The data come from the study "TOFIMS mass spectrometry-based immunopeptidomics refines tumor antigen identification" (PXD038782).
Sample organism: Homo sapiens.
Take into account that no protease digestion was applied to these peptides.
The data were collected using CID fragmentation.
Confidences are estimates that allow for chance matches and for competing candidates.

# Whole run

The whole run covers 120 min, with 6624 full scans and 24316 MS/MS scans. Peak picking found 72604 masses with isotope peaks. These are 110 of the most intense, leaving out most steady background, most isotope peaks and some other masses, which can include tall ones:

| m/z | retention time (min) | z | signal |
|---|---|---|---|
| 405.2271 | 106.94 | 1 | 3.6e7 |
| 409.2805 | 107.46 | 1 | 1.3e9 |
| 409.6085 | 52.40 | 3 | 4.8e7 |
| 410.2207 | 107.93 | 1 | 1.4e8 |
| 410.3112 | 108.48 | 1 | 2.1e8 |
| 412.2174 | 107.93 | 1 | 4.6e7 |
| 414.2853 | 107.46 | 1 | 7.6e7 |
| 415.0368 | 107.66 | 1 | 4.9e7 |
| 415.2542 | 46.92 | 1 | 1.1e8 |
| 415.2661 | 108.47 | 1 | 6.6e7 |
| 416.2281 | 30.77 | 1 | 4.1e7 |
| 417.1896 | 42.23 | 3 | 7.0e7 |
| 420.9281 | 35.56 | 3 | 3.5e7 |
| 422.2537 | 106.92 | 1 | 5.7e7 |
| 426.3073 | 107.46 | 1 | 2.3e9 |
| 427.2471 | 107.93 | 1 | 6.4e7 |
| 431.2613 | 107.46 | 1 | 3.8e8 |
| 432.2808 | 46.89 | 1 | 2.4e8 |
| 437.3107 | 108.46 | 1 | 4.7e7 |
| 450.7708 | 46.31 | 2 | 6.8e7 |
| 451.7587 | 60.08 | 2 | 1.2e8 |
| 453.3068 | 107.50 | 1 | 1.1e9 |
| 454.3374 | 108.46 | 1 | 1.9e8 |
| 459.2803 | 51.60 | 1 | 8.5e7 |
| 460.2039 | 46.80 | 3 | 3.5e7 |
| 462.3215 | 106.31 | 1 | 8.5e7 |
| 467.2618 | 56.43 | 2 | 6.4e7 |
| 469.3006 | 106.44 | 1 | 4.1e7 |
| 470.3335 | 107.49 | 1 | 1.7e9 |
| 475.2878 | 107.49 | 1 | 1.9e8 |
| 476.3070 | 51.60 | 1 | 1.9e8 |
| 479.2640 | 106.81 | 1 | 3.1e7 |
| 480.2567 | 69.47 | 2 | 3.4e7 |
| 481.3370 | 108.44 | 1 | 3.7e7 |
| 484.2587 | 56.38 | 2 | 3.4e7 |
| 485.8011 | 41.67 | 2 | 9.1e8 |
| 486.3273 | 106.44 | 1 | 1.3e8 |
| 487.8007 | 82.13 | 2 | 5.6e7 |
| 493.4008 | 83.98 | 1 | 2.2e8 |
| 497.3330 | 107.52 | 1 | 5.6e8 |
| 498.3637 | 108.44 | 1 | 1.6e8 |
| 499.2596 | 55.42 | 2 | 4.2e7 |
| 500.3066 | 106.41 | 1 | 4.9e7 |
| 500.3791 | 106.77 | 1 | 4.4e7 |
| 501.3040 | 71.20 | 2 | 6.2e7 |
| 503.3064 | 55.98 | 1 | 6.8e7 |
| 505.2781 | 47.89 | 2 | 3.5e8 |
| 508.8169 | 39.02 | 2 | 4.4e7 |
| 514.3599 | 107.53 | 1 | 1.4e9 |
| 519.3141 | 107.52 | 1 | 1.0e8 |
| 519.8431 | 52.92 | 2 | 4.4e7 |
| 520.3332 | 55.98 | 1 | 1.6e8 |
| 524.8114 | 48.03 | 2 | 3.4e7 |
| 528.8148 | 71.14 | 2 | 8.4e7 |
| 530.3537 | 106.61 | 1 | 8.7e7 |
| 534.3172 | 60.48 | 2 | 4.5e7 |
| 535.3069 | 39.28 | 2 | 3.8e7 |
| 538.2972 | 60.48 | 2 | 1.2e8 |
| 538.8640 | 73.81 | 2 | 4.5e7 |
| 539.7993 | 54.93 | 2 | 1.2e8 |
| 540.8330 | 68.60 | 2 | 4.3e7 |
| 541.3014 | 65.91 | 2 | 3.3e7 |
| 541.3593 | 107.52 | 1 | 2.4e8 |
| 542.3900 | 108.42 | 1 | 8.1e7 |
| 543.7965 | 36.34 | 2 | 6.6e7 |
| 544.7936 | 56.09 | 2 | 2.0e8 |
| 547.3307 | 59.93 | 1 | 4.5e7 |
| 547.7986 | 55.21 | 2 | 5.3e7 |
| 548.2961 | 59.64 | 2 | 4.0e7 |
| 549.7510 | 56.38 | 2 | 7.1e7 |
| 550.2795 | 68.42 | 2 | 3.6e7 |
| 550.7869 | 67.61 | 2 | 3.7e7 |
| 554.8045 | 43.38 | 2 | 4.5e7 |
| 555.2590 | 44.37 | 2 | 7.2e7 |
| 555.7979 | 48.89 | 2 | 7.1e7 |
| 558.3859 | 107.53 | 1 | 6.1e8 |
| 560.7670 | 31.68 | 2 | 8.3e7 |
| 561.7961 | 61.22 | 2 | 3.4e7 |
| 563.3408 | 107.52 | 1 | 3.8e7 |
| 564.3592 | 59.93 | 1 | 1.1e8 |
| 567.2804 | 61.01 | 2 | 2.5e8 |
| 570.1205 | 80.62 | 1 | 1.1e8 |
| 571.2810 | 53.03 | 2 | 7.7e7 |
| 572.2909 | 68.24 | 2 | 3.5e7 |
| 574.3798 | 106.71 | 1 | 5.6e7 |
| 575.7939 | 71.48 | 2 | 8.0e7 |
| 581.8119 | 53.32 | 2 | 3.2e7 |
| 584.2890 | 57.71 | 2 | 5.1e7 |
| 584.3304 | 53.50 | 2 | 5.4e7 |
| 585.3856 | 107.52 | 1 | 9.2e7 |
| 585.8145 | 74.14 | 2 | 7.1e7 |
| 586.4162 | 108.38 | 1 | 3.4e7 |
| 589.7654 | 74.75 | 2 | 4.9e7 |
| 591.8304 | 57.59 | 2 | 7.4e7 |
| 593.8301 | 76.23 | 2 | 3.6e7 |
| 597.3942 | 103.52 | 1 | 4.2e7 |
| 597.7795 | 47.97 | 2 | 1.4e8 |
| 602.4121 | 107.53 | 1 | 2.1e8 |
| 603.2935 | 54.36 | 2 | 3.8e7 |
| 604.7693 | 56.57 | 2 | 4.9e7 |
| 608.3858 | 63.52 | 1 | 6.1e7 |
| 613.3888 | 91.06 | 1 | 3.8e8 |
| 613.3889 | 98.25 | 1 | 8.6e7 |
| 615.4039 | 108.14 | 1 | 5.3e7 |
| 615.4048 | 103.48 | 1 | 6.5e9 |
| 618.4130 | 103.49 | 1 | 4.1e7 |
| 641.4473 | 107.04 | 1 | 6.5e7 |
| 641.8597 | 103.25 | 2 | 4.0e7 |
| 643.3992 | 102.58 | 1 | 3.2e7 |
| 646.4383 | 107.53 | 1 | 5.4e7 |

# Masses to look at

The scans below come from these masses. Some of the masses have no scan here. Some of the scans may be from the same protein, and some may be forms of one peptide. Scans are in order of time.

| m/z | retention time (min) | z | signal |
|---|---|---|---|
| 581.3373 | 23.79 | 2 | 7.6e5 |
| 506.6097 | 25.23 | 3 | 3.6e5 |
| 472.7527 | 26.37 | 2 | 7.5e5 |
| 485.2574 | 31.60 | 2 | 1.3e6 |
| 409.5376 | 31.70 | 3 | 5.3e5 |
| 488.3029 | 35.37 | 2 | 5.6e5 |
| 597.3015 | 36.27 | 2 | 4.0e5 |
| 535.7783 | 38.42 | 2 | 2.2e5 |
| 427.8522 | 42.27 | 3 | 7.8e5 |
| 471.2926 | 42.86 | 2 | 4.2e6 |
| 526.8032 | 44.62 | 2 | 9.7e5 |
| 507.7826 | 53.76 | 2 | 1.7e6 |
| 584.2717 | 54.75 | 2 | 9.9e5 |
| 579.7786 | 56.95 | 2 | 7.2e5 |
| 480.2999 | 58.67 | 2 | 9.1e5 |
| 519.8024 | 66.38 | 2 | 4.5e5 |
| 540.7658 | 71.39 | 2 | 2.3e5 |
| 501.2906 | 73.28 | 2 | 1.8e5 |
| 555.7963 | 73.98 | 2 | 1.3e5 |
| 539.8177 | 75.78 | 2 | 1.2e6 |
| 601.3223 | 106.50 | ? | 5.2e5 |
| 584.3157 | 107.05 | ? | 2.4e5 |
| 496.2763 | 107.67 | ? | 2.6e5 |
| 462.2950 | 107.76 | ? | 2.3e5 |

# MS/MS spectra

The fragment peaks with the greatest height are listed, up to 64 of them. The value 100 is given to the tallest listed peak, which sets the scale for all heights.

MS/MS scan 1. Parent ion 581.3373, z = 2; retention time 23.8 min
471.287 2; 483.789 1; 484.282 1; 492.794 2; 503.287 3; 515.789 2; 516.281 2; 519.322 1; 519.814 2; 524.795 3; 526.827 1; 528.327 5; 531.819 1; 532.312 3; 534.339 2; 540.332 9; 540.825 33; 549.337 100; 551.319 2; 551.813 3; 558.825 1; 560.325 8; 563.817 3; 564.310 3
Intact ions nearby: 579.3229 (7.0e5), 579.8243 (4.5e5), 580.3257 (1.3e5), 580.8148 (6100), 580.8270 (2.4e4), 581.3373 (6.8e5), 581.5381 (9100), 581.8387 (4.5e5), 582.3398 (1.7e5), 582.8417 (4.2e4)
Explained peaks:
* 534.339 = y4
* 503.287 = y8++
* 515.789 = b8++
* 471.287 = y8-CH4SO++
* 549.337 = parent-CH4SO++
Peptide: RPAM(+15.99)RRVFL, 0.90
From: Sterol regulatory element-binding protein 1 (SREBF1, P36956)

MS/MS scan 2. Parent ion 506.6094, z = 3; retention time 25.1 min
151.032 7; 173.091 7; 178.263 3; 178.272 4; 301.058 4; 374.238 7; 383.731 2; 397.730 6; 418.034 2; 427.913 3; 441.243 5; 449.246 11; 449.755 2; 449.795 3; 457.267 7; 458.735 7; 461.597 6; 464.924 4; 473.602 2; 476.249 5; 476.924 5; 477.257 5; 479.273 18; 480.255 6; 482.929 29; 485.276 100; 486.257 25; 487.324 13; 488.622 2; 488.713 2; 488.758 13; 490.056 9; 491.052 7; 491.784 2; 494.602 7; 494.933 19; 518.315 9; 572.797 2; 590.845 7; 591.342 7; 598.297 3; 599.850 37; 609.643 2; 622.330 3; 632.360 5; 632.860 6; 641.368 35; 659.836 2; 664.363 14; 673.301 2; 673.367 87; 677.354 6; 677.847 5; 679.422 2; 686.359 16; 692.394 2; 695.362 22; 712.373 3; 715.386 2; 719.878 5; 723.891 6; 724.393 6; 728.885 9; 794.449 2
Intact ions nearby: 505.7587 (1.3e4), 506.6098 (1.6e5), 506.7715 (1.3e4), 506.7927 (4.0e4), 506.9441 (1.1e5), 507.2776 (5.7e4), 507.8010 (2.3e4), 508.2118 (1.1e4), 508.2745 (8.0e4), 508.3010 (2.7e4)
Explained peaks:
* 374.238 = y3
* 487.324 = y4
* 518.315 = y8++
* 599.850 = y9++
* 673.367 = y10++
* 449.246 = y10+++
* 723.891 = y11++
* 482.929 = y11+++
* 173.091 = b2
* 572.797 = b9++
* 622.330 = b10++
* 686.359 = b11++
* 590.845 = y9-H2O++
* 591.342 = y9-NH3++
* 641.368 = y10-CH4SO++
* 664.363 = y10-H2O++
* 715.386 = y11-NH3++
* 677.354 = b11-H2O++
* 677.847 = b11-NH3++
* 485.276 = parent-CH4SO+++
* 724.393 = y11++ isotope
Peptide: ATM(+15.99)YTRYKIVQK, 0.99
From: DNA damage-regulated autophagy modulator protein 1 (DRAM1, Q8N682)

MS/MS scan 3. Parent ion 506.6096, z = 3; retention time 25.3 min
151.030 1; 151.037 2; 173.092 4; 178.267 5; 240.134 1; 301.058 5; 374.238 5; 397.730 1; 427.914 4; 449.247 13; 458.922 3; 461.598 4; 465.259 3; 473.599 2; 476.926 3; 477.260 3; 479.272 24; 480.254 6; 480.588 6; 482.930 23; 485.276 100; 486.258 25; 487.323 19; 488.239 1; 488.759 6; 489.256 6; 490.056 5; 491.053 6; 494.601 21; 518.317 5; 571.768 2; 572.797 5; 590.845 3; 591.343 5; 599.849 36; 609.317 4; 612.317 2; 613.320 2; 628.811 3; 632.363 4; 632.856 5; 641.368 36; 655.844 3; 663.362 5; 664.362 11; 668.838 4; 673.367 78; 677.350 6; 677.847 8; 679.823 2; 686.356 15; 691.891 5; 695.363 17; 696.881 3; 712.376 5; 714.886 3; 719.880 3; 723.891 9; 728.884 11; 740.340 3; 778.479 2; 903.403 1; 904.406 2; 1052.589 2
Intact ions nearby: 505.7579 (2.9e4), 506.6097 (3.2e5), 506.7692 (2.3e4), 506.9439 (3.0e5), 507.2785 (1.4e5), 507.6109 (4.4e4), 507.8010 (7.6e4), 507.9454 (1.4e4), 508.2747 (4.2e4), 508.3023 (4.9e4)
The same precursor as scan 2 and at about the same time. Shared peaks include scan 2's y3, y4, y8++, y9++, y10++, y10+++, y11++ and y11+++.
Explained peaks:
* 374.238 = y3
* 487.323 = y4
* 778.479 = y6
* 518.317 = y8++
* 599.849 = y9++
* 673.367 = y10++
* 449.247 = y10+++
* 723.891 = y11++
* 482.930 = y11+++
* 173.092 = b2
* 740.340 = b6
* 903.403 = b7
* 572.797 = b9++
* 686.356 = b11++
* 590.845 = y9-H2O++
* 641.368 = y10-CH4SO++
* 664.362 = y10-H2O++
* 691.891 = y11-CH4SO++
* 714.886 = y11-H2O++
* 613.320 = b10-H2O++
* 677.350 = b11-H2O++
* 677.847 = b11-NH3++
* 485.276 = parent-CH4SO+++
* 591.343 = y9-H2O++ isotope
* 904.406 = b7 isotope
Peptide: ATM(+15.99)YTRYKIVQK, 0.99
From: DNA damage-regulated autophagy modulator protein 1 (DRAM1, Q8N682)

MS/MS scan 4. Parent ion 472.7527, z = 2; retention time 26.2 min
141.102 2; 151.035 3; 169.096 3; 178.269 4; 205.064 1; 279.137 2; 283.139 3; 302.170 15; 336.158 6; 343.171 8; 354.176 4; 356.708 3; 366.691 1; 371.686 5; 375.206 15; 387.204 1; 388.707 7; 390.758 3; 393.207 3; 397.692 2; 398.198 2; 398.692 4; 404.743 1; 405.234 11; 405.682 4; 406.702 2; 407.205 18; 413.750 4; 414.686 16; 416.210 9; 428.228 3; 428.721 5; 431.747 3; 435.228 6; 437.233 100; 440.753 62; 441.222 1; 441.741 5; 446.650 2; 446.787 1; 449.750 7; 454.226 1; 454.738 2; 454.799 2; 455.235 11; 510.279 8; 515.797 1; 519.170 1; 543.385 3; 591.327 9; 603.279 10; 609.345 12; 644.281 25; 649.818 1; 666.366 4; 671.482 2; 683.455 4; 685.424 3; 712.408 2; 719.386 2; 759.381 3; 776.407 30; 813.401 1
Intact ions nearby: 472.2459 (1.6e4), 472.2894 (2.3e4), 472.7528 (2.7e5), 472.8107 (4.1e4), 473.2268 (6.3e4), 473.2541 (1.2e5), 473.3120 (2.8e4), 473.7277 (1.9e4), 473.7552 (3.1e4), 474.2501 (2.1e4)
Explained peaks:
* 279.137 = y2
* 336.158 = y3
* 435.228 = y4
* 591.327 = y5
* 719.386 = y6
* 776.407 = y7
* 388.707 = y7++
* 437.233 = y8++
* 169.096 = b2
* 354.176 = b4
* 510.279 = b5
* 609.345 = b6
* 666.366 = b7
* 813.401 = b8
* 407.205 = b8++
* 712.408 = y7-CH4SO
* 759.381 = y7-NH3
* 356.708 = y7-CH4SO++
* 405.234 = y8-CH4SO++
* 428.721 = y8-NH3++
* 398.198 = b8-H2O++
* 398.692 = b8-NH3++
* 141.102 = a2
* 440.753 = parent-CH4SO++
* 205.064 = internal-GM(+15.99)
* 283.139 = internal-PGQ
Peptide: APGQRVGM(+15.99)L, 0.99
From: Sterol regulatory element-binding protein 1 (SREBF1, P36956)

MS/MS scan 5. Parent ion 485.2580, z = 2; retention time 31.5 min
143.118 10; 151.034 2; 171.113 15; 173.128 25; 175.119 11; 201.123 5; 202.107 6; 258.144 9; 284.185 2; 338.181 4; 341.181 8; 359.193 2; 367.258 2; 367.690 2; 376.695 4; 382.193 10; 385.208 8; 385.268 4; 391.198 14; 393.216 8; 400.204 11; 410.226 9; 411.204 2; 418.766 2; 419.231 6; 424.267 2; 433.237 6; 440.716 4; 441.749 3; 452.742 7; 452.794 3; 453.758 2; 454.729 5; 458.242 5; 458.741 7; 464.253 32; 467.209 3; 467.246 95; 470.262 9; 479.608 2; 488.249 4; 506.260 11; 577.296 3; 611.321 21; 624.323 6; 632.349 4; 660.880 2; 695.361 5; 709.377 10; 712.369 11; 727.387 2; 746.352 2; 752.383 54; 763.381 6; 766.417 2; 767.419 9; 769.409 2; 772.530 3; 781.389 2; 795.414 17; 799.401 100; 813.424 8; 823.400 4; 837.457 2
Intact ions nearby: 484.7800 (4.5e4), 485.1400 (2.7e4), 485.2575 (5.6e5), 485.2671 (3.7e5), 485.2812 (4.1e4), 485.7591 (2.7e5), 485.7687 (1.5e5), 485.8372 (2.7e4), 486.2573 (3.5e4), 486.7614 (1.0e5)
Explained peaks:
* 393.216 = y3
* 464.253 = y4
* 611.321 = y5
* 712.369 = y6
* 799.401 = y7
* 400.204 = y7++
* 171.113 = b2
* 258.144 = b3
* 359.193 = b4
* 506.260 = b5
* 577.296 = b6
* 823.400 = b8
* 781.389 = y7-H2O
* 391.198 = y7-H2O++
* 341.181 = b4-H2O
* 488.249 = b5-H2O
* 143.118 = a2
Peptide: AVSTFAM(+15.99)VK, 0.99
From: 7-dehydrocholesterol reductase (DHCR7, Q9UBM7)

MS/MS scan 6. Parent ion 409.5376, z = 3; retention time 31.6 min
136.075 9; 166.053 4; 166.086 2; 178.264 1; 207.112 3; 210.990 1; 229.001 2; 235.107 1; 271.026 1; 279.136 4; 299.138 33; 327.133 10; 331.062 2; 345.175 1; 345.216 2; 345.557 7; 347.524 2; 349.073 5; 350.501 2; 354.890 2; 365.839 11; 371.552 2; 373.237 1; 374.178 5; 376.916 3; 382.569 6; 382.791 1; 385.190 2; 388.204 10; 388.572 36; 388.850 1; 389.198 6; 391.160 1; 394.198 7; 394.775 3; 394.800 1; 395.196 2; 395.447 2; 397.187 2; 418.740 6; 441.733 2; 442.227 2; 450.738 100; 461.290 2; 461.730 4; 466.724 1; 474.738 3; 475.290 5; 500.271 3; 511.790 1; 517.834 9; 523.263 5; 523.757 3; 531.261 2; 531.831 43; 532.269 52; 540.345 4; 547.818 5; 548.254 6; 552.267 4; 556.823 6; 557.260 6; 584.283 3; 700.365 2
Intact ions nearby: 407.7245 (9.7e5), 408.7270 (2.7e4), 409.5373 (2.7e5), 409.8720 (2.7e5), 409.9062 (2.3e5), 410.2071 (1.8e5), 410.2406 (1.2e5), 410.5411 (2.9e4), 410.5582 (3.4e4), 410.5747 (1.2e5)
Explained peaks:
* 279.136 = y2
* 394.198 = y6++
* 450.738 = y7++
* 532.269 = y8++
* 327.133 = b2
* 474.738 = b7++
* 548.254 = b8++
* 385.190 = y6-H2O++
* 418.740 = y7-CH4SO++
* 441.733 = y7-H2O++
* 442.227 = y7-NH3++
* 500.271 = y8-CH4SO++
* 523.263 = y8-H2O++
* 523.757 = y8-NH3++
* 299.138 = a2
* 388.204 = parent-CH4SO+++
* 136.075 = imm(Y)
Peptide: YYLNRTHM(+15.99)L, 0.99
From: Phenylalanine--tRNA ligase, mitochondrial (FARS2, O95363)

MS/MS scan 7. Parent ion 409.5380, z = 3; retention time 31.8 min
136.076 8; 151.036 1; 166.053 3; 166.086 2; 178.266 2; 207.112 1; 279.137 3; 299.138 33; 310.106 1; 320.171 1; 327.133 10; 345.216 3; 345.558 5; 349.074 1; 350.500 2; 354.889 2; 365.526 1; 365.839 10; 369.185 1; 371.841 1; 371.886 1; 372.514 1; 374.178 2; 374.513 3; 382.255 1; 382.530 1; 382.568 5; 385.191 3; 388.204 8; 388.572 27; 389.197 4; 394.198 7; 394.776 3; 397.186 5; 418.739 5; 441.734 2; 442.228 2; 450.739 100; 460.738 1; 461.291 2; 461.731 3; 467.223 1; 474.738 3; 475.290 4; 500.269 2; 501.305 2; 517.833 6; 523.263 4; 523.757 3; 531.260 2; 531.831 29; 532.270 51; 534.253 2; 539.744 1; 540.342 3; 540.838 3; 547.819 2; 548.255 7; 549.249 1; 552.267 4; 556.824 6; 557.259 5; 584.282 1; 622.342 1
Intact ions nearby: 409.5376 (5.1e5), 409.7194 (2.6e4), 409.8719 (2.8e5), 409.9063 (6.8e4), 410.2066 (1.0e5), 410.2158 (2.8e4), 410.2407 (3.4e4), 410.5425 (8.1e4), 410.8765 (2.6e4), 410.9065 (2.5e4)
Same precursor as scan 6 and at about the same time. Shared peaks include scan 6's b2, b7++, b8++, y2, y6++, y7++ and y8++.
Explained peaks:
* 279.137 = y2
* 394.198 = y6++
* 450.739 = y7++
* 532.270 = y8++
* 327.133 = b2
* 474.738 = b7++
* 548.255 = b8++
* 385.191 = y6-H2O++
* 418.739 = y7-CH4SO++
* 441.734 = y7-H2O++
* 442.228 = y7-NH3++
* 500.269 = y8-CH4SO++
* 523.263 = y8-H2O++
* 523.757 = y8-NH3++
* 539.744 = b8-NH3++
* 299.138 = a2
* 388.204 = parent-CH4SO+++
* 136.076 = imm(Y)
Peptide: YYLNRTHM(+15.99)L, 0.99
From: Phenylalanine--tRNA ligase, mitochondrial (FARS2, O95363)

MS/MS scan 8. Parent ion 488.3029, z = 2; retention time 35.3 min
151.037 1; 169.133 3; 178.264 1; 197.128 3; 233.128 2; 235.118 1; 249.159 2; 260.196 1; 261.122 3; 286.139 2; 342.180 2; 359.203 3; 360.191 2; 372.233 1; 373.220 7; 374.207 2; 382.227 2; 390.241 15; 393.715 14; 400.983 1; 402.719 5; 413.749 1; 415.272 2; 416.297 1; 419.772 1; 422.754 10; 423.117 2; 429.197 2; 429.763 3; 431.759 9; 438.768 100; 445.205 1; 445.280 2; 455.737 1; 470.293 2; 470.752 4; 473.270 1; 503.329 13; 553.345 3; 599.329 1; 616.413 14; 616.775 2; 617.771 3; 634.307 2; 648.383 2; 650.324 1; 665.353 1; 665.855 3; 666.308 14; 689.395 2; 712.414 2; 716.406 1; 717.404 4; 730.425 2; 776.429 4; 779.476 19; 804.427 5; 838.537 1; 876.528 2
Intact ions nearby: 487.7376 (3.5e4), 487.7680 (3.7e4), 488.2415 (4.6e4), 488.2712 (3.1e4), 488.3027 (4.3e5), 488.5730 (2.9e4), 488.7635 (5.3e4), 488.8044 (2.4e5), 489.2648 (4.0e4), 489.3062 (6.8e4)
Explained peaks:
* 260.196 = y2
* 416.297 = y3
* 503.329 = y4
* 616.413 = y5
* 779.476 = y6
* 390.241 = y6++
* 876.528 = y7
* 438.768 = y7++
* 197.128 = b2
* 360.191 = b3
* 473.270 = b4
* 716.406 = b6
* 422.754 = b7++
* 429.763 = y7-H2O++
* 342.180 = b3-H2O
* 413.749 = b7-H2O++
* 169.133 = a2
* 445.280 = a4
* 233.128 = internal-PY-CO
* 261.122 = internal-PY
* 372.233 = internal-SRK
* 374.207 = internal-PYL
Peptide: VPYLSRKL, 0.99
From: Solute carrier family 67 member A1 (SLC67A1, Q96BI1)

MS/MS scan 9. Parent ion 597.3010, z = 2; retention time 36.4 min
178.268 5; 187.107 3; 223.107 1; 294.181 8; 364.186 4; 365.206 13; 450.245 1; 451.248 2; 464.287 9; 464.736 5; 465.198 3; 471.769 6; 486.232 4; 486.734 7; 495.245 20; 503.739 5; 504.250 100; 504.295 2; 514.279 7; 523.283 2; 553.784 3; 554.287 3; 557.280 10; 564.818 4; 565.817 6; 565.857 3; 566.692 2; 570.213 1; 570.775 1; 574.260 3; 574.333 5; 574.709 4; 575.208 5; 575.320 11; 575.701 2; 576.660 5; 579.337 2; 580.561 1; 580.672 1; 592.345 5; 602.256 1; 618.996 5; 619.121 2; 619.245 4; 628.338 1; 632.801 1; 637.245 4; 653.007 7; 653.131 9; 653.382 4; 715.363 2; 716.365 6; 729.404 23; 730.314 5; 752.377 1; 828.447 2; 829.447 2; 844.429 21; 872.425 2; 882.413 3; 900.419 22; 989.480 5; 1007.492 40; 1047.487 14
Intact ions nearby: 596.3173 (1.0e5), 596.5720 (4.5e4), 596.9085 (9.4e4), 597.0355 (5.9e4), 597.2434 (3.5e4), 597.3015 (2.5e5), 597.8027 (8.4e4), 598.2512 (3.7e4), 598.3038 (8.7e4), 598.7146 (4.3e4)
Explained peaks:
* 294.181 = y2
* 464.287 = y4
* 592.345 = y5
* 729.404 = y6
* 365.206 = y6++
* 844.429 = y7
* 1007.492 = y8
* 504.250 = y8++
* 553.784 = y9++
* 187.107 = b2
* 465.198 = b4
* 602.256 = b5
* 730.314 = b6
* 900.419 = b8
* 1047.487 = b9
* 575.320 = y5-NH3
* 989.480 = y8-H2O
* 495.245 = y8-H2O++
* 882.413 = b8-H2O
* 574.260 = a5
* 872.425 = a8
* 554.287 = y9++ isotope
Peptide: SVYDHQGIFK, 0.99
From: Dehydrodolichyl diphosphate synthase complex subunit NUS1 (NUS1, Q96E22)

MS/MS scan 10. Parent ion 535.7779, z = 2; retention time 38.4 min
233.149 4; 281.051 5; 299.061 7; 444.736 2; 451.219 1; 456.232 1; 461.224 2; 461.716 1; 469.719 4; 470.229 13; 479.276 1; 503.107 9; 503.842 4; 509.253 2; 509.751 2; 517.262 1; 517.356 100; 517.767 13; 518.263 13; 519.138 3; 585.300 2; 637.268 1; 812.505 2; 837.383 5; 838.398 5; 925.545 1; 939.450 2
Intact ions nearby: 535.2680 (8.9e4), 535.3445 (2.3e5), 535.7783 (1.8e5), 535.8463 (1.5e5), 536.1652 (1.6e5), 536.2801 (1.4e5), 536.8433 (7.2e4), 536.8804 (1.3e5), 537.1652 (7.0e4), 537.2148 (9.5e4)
Explained peaks:
* 233.149 = y2
* 838.398 = b7
* 939.450 = b8
* 585.300 = y5-H2O
* 451.219 = b4-NH3
Peptide: QPLEQNQTI, 0.90
From: Zinc finger protein 148 (ZNF148, Q9UQR1)

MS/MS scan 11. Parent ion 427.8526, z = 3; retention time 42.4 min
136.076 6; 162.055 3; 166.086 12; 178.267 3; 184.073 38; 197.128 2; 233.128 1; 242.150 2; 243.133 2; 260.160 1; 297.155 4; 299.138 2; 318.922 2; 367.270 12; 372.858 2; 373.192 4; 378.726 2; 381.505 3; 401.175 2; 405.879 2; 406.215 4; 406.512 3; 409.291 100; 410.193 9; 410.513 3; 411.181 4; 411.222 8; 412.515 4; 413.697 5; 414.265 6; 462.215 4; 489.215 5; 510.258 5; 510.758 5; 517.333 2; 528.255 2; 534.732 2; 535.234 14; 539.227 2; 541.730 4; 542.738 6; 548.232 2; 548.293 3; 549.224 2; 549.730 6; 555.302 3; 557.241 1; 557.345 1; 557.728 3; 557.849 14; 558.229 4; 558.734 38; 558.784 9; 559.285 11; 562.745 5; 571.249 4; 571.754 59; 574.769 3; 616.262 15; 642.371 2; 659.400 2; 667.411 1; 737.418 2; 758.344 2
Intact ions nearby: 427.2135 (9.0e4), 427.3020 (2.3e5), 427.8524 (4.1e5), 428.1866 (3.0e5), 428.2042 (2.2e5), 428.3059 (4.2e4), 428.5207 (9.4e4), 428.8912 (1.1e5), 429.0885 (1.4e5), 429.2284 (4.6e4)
Explained peaks: no ion series assigned
Peptide: unknown

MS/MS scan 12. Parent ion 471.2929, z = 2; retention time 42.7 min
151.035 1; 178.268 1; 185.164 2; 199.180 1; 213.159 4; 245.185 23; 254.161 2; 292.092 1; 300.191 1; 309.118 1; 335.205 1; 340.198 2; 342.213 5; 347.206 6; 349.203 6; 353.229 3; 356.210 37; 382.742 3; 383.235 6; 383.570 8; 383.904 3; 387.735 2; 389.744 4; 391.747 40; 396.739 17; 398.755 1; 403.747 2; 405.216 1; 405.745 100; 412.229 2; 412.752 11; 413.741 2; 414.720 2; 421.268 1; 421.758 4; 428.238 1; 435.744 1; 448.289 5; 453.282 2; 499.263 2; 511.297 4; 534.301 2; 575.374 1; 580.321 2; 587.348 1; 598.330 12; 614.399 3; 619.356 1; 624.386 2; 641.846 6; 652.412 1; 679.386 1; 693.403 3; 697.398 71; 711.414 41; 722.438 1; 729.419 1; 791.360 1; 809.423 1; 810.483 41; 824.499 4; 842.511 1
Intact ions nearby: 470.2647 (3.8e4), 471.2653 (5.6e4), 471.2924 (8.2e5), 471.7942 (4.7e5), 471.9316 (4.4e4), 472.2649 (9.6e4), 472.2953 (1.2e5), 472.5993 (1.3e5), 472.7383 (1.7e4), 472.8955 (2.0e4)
Explained peaks:
* 245.185 = y2
* 842.511 = y8
* 421.758 = y8++
* 353.229 = b3
* 511.297 = b5
* 598.330 = b6
* 697.398 = b7
* 349.203 = b7++
* 810.483 = b8
* 405.745 = b8++
* 824.499 = y8-H2O
* 412.752 = y8-H2O++
* 580.321 = b6-H2O
* 679.386 = b7-H2O
* 340.198 = b7-H2O++
* 396.739 = b8-H2O++
* 185.164 = internal-VL-CO
* 213.159 = internal-VL
* 254.161 = internal-PR
* 300.191 = internal-SVL
* 412.229 = internal-PRSA
* 499.263 = internal-PRSAS
Peptide: VPRSASVLL, 0.99
From: Transmembrane emp24 domain-containing protein 3 (TMED3, Q9Y3Q3)

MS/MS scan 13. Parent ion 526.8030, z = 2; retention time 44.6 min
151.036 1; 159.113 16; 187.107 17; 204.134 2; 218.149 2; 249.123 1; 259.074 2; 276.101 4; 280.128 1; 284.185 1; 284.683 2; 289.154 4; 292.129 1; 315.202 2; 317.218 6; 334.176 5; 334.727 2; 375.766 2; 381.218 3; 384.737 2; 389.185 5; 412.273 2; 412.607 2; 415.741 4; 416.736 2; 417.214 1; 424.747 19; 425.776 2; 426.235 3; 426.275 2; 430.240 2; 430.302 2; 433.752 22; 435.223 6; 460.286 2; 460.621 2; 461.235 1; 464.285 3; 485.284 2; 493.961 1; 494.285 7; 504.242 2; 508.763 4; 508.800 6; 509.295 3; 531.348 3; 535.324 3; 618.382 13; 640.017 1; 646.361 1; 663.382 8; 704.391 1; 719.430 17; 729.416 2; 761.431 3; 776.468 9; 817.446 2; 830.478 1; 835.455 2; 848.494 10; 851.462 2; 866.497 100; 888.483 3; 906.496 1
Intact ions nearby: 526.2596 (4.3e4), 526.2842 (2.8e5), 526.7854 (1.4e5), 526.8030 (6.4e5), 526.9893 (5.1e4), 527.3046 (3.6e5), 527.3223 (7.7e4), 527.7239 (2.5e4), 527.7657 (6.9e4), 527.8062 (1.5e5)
Explained peaks:
* 218.149 = y2
* 317.218 = y3
* 430.302 = y4
* 531.348 = y5
* 618.382 = y6
* 719.430 = y7
* 866.497 = y8
* 433.752 = y8++
* 187.107 = b2
* 334.176 = b3
* 435.223 = b4
* 835.455 = b8
* 906.496 = b9
* 848.494 = y8-H2O
* 424.747 = y8-H2O++
* 417.214 = b4-H2O
* 504.242 = b5-H2O
* 817.446 = b8-H2O
* 888.483 = b9-H2O
* 159.113 = a2
* 249.123 = internal-FT
Peptide: SVFTSTIVAK, 0.99
From: Solute carrier family 22 member 11 (SLC22A11, Q9NSA0)

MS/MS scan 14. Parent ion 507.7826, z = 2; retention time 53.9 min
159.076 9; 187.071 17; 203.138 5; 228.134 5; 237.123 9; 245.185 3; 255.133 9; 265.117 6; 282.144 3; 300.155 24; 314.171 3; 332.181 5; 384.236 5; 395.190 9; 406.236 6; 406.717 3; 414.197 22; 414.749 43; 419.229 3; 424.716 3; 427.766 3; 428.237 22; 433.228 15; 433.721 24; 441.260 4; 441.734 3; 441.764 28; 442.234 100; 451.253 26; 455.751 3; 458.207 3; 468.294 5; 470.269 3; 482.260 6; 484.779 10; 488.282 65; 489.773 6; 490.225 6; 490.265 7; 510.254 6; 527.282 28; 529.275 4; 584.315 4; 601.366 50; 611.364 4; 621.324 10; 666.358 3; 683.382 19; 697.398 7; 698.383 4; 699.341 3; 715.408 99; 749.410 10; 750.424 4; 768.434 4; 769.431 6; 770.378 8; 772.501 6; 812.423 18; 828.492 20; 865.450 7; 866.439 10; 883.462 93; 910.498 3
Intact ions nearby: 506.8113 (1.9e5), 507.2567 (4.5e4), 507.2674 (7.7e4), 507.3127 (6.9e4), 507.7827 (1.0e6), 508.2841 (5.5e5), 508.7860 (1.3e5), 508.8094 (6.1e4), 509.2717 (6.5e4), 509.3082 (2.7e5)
Explained peaks:
* 203.138 = y2
* 332.181 = y3
* 488.282 = y4
* 601.366 = y5
* 715.408 = y6
* 828.492 = y7
* 414.749 = y7++
* 187.071 = b2
* 300.155 = b3
* 414.197 = b4
* 527.282 = b5
* 683.382 = b6
* 812.423 = b7
* 406.717 = b7++
* 883.462 = b8
* 442.234 = b8++
* 314.171 = y3-H2O
* 470.269 = y4-H2O
* 697.398 = y6-H2O
* 698.383 = y6-NH3
* 406.236 = y7-NH3++
* 441.260 = y8-H2O++
* 282.144 = b3-H2O
* 510.254 = b5-NH3
* 666.358 = b6-NH3
* 865.450 = b8-H2O
* 866.439 = b8-NH3
* 433.228 = b8-H2O++
* 433.721 = b8-NH3++
* 159.076 = a2
* 228.134 = internal-LN
* 384.236 = internal-NIR
Peptide: DALNIREAI, 0.99
From: Actin-histidine N-methyltransferase (SETD3, Q86TU7)

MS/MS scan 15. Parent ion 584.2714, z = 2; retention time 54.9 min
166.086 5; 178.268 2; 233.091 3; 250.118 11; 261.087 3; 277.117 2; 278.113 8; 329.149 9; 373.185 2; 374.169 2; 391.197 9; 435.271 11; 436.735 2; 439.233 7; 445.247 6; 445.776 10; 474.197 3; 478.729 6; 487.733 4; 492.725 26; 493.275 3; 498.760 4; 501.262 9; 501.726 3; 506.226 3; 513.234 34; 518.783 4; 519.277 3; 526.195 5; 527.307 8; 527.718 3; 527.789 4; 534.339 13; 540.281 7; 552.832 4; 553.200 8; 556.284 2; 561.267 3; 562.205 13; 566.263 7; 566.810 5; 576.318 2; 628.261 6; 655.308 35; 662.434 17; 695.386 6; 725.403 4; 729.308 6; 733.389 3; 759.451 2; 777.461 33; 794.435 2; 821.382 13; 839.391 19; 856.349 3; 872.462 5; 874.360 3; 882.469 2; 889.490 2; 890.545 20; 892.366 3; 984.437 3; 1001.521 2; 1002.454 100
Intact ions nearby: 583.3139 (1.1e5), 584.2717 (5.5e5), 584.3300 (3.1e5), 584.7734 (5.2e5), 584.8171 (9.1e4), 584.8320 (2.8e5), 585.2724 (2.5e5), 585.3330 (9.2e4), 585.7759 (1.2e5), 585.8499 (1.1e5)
Explained peaks:
* 166.086 = y1
* 329.149 = y2
* 513.234 = y4
* 628.261 = y5
* 729.308 = y6
* 892.366 = y7
* 439.233 = b3
* 540.281 = b4
* 655.308 = b5
* 839.391 = b7
* 1002.454 = b8
* 501.726 = b8++
* 874.360 = y7-H2O
* 821.382 = b7-H2O
* 984.437 = b8-H2O
* 492.725 = b8-H2O++
Peptide: KFYTDPSYF, 0.99
From: Actin-binding protein WASF2 (WASF2, Q9Y6W5) (or a close relative)
Likely co-fragmented peptide: NYIDKVRFL, charge 2, m/z 584.33; its peaks: b2 278.113, b3 391.197, y3 435.271, b4 506.226, y4 534.339, y5 662.434, b6 733.389, y6 777.461, b7 889.490, y7 890.545

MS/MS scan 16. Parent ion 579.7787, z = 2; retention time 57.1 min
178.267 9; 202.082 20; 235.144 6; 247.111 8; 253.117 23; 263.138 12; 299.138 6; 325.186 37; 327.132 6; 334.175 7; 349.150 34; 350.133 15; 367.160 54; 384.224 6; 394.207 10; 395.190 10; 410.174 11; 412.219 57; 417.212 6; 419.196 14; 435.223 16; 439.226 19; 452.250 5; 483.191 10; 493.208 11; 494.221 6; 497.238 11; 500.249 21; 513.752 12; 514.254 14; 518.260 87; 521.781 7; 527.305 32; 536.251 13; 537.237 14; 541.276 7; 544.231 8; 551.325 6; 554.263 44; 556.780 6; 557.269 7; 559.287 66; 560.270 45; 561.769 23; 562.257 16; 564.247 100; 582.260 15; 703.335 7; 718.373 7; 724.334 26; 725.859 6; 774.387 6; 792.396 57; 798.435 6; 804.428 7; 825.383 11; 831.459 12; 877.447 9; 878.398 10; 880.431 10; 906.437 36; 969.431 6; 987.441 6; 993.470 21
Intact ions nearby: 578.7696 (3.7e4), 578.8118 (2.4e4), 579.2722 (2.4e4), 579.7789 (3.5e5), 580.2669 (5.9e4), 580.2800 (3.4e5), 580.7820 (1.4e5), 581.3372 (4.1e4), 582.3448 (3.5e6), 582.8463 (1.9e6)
Explained peaks:
* 253.117 = y2
* 367.160 = y3
* 724.334 = y6
* 825.383 = y7
* 263.138 = b2
* 334.175 = b3
* 435.223 = b4
* 582.260 = b5
* 792.396 = b7
* 906.437 = b8
* 993.470 = b9
* 349.150 = y3-H2O
* 350.133 = y3-NH3
* 559.287 = y5-H2O
* 560.270 = y5-NH3
* 878.398 = y8-H2O
* 417.212 = b4-H2O
* 518.260 = b5-CH4SO
* 564.247 = b5-H2O
* 774.387 = b7-H2O
* 235.144 = a2
* 554.263 = a5
* 202.082 = internal-NS
* 325.186 = internal-PIN
* 412.219 = internal-PINS
* 483.191 = internal-YATM(+15.99)
Peptide: VYATM(+15.99)PINSF, 0.99
From: Zinc finger protein 148 (ZNF148, Q9UQR1)

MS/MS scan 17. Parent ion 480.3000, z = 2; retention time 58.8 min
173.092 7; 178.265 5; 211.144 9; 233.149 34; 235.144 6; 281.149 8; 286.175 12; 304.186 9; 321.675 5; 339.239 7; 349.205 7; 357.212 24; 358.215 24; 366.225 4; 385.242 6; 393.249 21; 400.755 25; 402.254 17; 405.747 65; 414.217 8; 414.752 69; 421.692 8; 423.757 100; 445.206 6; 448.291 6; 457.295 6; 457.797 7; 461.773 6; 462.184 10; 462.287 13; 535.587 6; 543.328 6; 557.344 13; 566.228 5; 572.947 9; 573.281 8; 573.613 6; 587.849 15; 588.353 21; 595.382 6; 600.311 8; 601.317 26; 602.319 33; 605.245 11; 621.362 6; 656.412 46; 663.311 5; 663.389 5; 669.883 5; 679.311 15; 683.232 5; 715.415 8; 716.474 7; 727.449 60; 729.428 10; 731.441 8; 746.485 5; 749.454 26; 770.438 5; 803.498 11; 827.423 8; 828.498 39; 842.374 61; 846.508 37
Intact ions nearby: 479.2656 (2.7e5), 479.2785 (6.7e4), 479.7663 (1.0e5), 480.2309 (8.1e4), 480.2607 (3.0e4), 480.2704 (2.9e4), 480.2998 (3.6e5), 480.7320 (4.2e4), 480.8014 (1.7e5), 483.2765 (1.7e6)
Explained peaks:
* 233.149 = y2
* 304.186 = y3
* 621.362 = y6
* 749.454 = y7
* 846.508 = y8
* 423.757 = y8++
* 211.144 = b2
* 339.239 = b3
* 557.344 = b5
* 656.412 = b6
* 727.449 = b7
* 828.498 = b8
* 414.752 = b8++
* 286.175 = y3-H2O
* 385.242 = y4-H2O
* 731.441 = y7-H2O
* 366.225 = y7-H2O++
* 235.144 = b4-NH3++
* 405.747 = b8-H2O++
* 173.092 = internal-AT
* 543.328 = internal-PKFAV
Peptide: IPKFAVATL, 0.99
From: Proteasome subunit beta type-6 (PSMB6, P28072)

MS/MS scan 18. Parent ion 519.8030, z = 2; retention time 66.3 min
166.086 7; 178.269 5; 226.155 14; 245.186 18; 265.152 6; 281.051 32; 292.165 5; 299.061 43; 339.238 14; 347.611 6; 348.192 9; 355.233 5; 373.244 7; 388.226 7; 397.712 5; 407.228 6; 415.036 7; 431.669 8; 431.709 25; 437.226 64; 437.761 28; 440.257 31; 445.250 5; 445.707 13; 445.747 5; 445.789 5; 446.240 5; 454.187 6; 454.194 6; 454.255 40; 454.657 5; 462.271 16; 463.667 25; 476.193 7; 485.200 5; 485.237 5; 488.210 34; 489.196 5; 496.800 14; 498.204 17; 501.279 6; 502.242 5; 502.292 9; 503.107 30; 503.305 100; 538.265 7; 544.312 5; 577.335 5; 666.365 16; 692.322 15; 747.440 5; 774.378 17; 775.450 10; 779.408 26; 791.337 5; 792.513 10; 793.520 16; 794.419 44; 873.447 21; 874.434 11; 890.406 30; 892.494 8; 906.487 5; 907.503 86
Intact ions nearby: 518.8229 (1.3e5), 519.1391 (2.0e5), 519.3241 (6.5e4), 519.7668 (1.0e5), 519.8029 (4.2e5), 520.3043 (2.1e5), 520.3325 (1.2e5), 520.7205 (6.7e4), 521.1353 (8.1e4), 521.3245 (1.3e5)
Explained peaks:
* 245.186 = y2
* 373.244 = y3
* 577.335 = y5
* 747.440 = y7
* 292.165 = b2
* 462.271 = b4
* 666.365 = b6
* 794.419 = b7
* 397.712 = b7++
* 907.503 = b8
* 454.255 = b8++
* 355.233 = y3-H2O
* 501.279 = b5-H2O
* 446.240 = internal-LGFQ
Peptide: KYGLGFQII, 0.99
From: Tyrosine-protein phosphatase non-receptor type 13 (PTPN13, Q12923)

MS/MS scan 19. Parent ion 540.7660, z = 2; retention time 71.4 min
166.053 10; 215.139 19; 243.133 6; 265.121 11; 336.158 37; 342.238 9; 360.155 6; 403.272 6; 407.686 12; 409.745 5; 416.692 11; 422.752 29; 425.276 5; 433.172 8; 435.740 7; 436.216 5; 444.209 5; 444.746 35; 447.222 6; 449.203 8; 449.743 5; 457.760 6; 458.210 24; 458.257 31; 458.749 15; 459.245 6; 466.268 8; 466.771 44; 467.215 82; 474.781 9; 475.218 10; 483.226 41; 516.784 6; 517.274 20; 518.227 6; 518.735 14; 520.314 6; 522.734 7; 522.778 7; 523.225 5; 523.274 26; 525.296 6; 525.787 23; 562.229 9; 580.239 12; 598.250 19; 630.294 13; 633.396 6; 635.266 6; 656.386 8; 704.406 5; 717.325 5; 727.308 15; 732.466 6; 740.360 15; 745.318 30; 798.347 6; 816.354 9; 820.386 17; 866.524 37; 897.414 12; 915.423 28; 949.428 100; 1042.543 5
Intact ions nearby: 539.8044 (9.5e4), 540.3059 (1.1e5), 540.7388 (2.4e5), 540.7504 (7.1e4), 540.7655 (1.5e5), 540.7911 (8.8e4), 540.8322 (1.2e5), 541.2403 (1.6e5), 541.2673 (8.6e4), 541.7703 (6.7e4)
Explained peaks:
* 820.386 = b7
* 949.428 = b8
* 243.133 = y2-H2O
Peptide: VPFPDTYEI, 0.80
From: Signal peptidase complex subunit 3 (SPCS3, P61009), if the peptide is right
Likely co-fragmented peptide: EYASFFAVM(+15.99), charge 2, m/z 540.74; its peaks: y1 166.053, y2 265.121, y3 336.158, y4 483.226, b5 598.250, y5 630.294, y6 717.325, b6 745.318, b7 816.354, b8 915.423

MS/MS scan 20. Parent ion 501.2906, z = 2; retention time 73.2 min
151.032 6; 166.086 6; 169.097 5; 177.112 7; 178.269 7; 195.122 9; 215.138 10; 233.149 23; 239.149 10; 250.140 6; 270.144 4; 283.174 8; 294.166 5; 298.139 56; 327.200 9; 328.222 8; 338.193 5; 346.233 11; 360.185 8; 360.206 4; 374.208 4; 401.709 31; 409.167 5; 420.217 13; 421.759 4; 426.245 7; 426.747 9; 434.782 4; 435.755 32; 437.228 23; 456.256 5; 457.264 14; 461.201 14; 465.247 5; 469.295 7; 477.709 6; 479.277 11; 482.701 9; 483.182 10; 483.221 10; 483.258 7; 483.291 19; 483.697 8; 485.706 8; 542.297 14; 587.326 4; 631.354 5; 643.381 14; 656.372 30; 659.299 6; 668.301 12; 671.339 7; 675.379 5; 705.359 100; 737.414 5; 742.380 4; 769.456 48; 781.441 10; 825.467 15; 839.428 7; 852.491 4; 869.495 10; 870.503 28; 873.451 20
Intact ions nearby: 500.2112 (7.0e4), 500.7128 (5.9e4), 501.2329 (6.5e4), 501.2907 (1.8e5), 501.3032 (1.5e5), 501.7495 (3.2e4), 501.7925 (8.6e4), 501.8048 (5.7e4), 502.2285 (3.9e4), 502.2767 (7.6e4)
Explained peaks: no ion series assigned
Peptide: no peptide assigned
Seems to contain ions of: DALRSILTI, charge 2, m/z 501.30; its peaks: y2 233.149, y3 346.233, b4 456.256, b6 656.372, b7 769.456, b8 870.503

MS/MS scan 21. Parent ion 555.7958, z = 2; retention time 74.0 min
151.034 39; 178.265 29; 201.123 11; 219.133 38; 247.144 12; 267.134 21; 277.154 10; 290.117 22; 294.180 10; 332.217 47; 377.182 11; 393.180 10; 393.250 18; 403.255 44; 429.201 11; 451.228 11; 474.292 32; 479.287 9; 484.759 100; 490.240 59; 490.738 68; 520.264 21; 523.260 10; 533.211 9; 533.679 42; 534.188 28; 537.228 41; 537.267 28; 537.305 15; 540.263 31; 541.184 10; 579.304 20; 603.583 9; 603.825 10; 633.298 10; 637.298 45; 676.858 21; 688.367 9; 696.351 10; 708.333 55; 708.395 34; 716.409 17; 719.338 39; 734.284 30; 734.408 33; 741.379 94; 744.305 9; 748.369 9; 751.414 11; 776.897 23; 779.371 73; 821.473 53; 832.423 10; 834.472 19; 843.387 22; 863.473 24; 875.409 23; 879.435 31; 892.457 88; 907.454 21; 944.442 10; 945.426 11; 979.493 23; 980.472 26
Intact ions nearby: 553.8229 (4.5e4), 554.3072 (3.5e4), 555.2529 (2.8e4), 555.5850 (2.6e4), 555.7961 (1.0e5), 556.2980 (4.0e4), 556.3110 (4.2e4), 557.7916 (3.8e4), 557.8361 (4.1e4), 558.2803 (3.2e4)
Explained peaks:
* 219.133 = y2
* 332.217 = y3
* 403.255 = y4
* 474.292 = y5
* 734.408 = y7
* 377.182 = b3
* 637.298 = b5
* 708.333 = b6
* 779.371 = b7
* 892.457 = b8
* 979.493 = b9
* 201.123 = y2-H2O
Peptide: VYNPYAALSI, 0.99
From: Probable ATP-dependent RNA helicase DHX35 (DHX35, Q9H5Z1)
Likely co-fragmented peptide: NYQVQFVTL, charge 2, m/z 556.29; its peaks: y4 479.287, b5 633.298, y7 834.472, b7 879.435

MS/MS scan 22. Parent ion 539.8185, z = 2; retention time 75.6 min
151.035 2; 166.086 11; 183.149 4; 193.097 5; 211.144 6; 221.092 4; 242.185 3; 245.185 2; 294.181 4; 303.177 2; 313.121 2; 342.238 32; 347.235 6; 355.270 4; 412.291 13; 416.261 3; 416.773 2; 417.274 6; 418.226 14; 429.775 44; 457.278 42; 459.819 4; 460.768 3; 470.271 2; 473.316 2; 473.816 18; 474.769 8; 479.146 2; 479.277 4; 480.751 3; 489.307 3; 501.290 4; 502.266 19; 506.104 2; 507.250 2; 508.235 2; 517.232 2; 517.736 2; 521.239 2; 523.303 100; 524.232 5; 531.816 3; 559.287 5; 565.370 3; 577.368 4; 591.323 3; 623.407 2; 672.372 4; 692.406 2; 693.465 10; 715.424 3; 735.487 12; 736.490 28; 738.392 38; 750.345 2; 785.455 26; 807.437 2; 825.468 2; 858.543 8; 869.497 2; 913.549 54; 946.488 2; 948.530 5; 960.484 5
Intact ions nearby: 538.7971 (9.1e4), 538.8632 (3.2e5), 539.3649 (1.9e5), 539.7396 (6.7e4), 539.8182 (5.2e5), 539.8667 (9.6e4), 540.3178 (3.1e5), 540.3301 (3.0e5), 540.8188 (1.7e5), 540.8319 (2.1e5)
Explained peaks:
* 166.086 = y1
* 294.181 = y2
* 577.368 = y5
* 858.543 = y8
* 429.775 = y8++
* 221.092 = b2
* 502.266 = b5
* 559.287 = b6
* 672.372 = b7
* 785.455 = b8
* 913.549 = b9
* 457.278 = b9++
* 193.097 = a2
* 355.270 = internal-LLK
* 412.291 = internal-GLLK
* 565.370 = internal-PALGLL
Peptide: GYPALGLLKF, 0.99
From: TM2 domain-containing protein 1 (TM2D1, Q9BX74)
Likely co-fragmented peptide: RYSIAFPLL, charge 2, m/z 540.32; its peaks: y2 245.185, y3 342.238, y4 489.307, b5 591.323, b6 738.392, b8 948.530

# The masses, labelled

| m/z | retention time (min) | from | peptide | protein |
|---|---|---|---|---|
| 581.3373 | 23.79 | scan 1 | RPAM(+15.99)RRVFL | SREBF1 |
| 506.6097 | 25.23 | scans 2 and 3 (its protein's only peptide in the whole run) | ATM(+15.99)YTRYKIVQK | DRAM1 (rests on one peptide) |
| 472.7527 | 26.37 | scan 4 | APGQRVGM(+15.99)L | SREBF1 |
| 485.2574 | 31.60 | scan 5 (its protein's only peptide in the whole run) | AVSTFAM(+15.99)VK | DHCR7 (rests on one peptide) |
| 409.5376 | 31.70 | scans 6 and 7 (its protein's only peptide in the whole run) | YYLNRTHM(+15.99)L | FARS2 (rests on one peptide) |
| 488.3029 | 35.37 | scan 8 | VPYLSRKL | SLC67A1 |
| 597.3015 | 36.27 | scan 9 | SVYDHQGIFK | NUS1 |
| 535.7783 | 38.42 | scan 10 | QPLEQNQTI | ZNF148 |
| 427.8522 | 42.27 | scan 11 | no label | - |
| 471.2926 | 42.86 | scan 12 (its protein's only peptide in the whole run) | VPRSASVLL | TMED3 (rests on one peptide) |
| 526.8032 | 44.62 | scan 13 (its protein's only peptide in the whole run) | SVFTSTIVAK | SLC22A11 (rests on one peptide) |
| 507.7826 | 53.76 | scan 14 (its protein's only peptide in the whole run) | DALNIREAI | SETD3 (rests on one peptide) |
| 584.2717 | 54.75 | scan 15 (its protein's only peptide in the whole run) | KFYTDPSYF | WASF2 (or a close relative) (rests on one peptide) |
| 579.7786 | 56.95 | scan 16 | VYATM(+15.99)PINSF | ZNF148 |
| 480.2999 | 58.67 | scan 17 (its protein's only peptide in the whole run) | IPKFAVATL | PSMB6 (rests on one peptide) |
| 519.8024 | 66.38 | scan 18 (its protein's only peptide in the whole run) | KYGLGFQII | PTPN13 (rests on one peptide) |
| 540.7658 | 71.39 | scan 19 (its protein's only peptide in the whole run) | VPFPDTYEI (uncertain) | SPCS3, if the peptide is right (rests on one peptide) |
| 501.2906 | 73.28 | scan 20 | no label | - |
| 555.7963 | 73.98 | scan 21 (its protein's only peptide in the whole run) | VYNPYAALSI | DHX35 (rests on one peptide) |
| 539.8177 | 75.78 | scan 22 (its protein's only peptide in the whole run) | GYPALGLLKF | TM2D1 (rests on one peptide) |
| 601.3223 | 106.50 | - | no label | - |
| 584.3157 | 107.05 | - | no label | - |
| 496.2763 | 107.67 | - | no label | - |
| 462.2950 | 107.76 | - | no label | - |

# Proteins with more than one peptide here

- Scans 1 and 4: 2 peptides of Sterol regulatory element-binding protein 1 (SREBF1, P36956). These scans cover residues 1029-1037 and 1104-1112 of its 1147 residues.
- Scans 10 and 16: 2 peptides of Zinc finger protein 148 (ZNF148, Q9UQR1). These scans cover residues 403-411 and 650-659 of its 794 residues.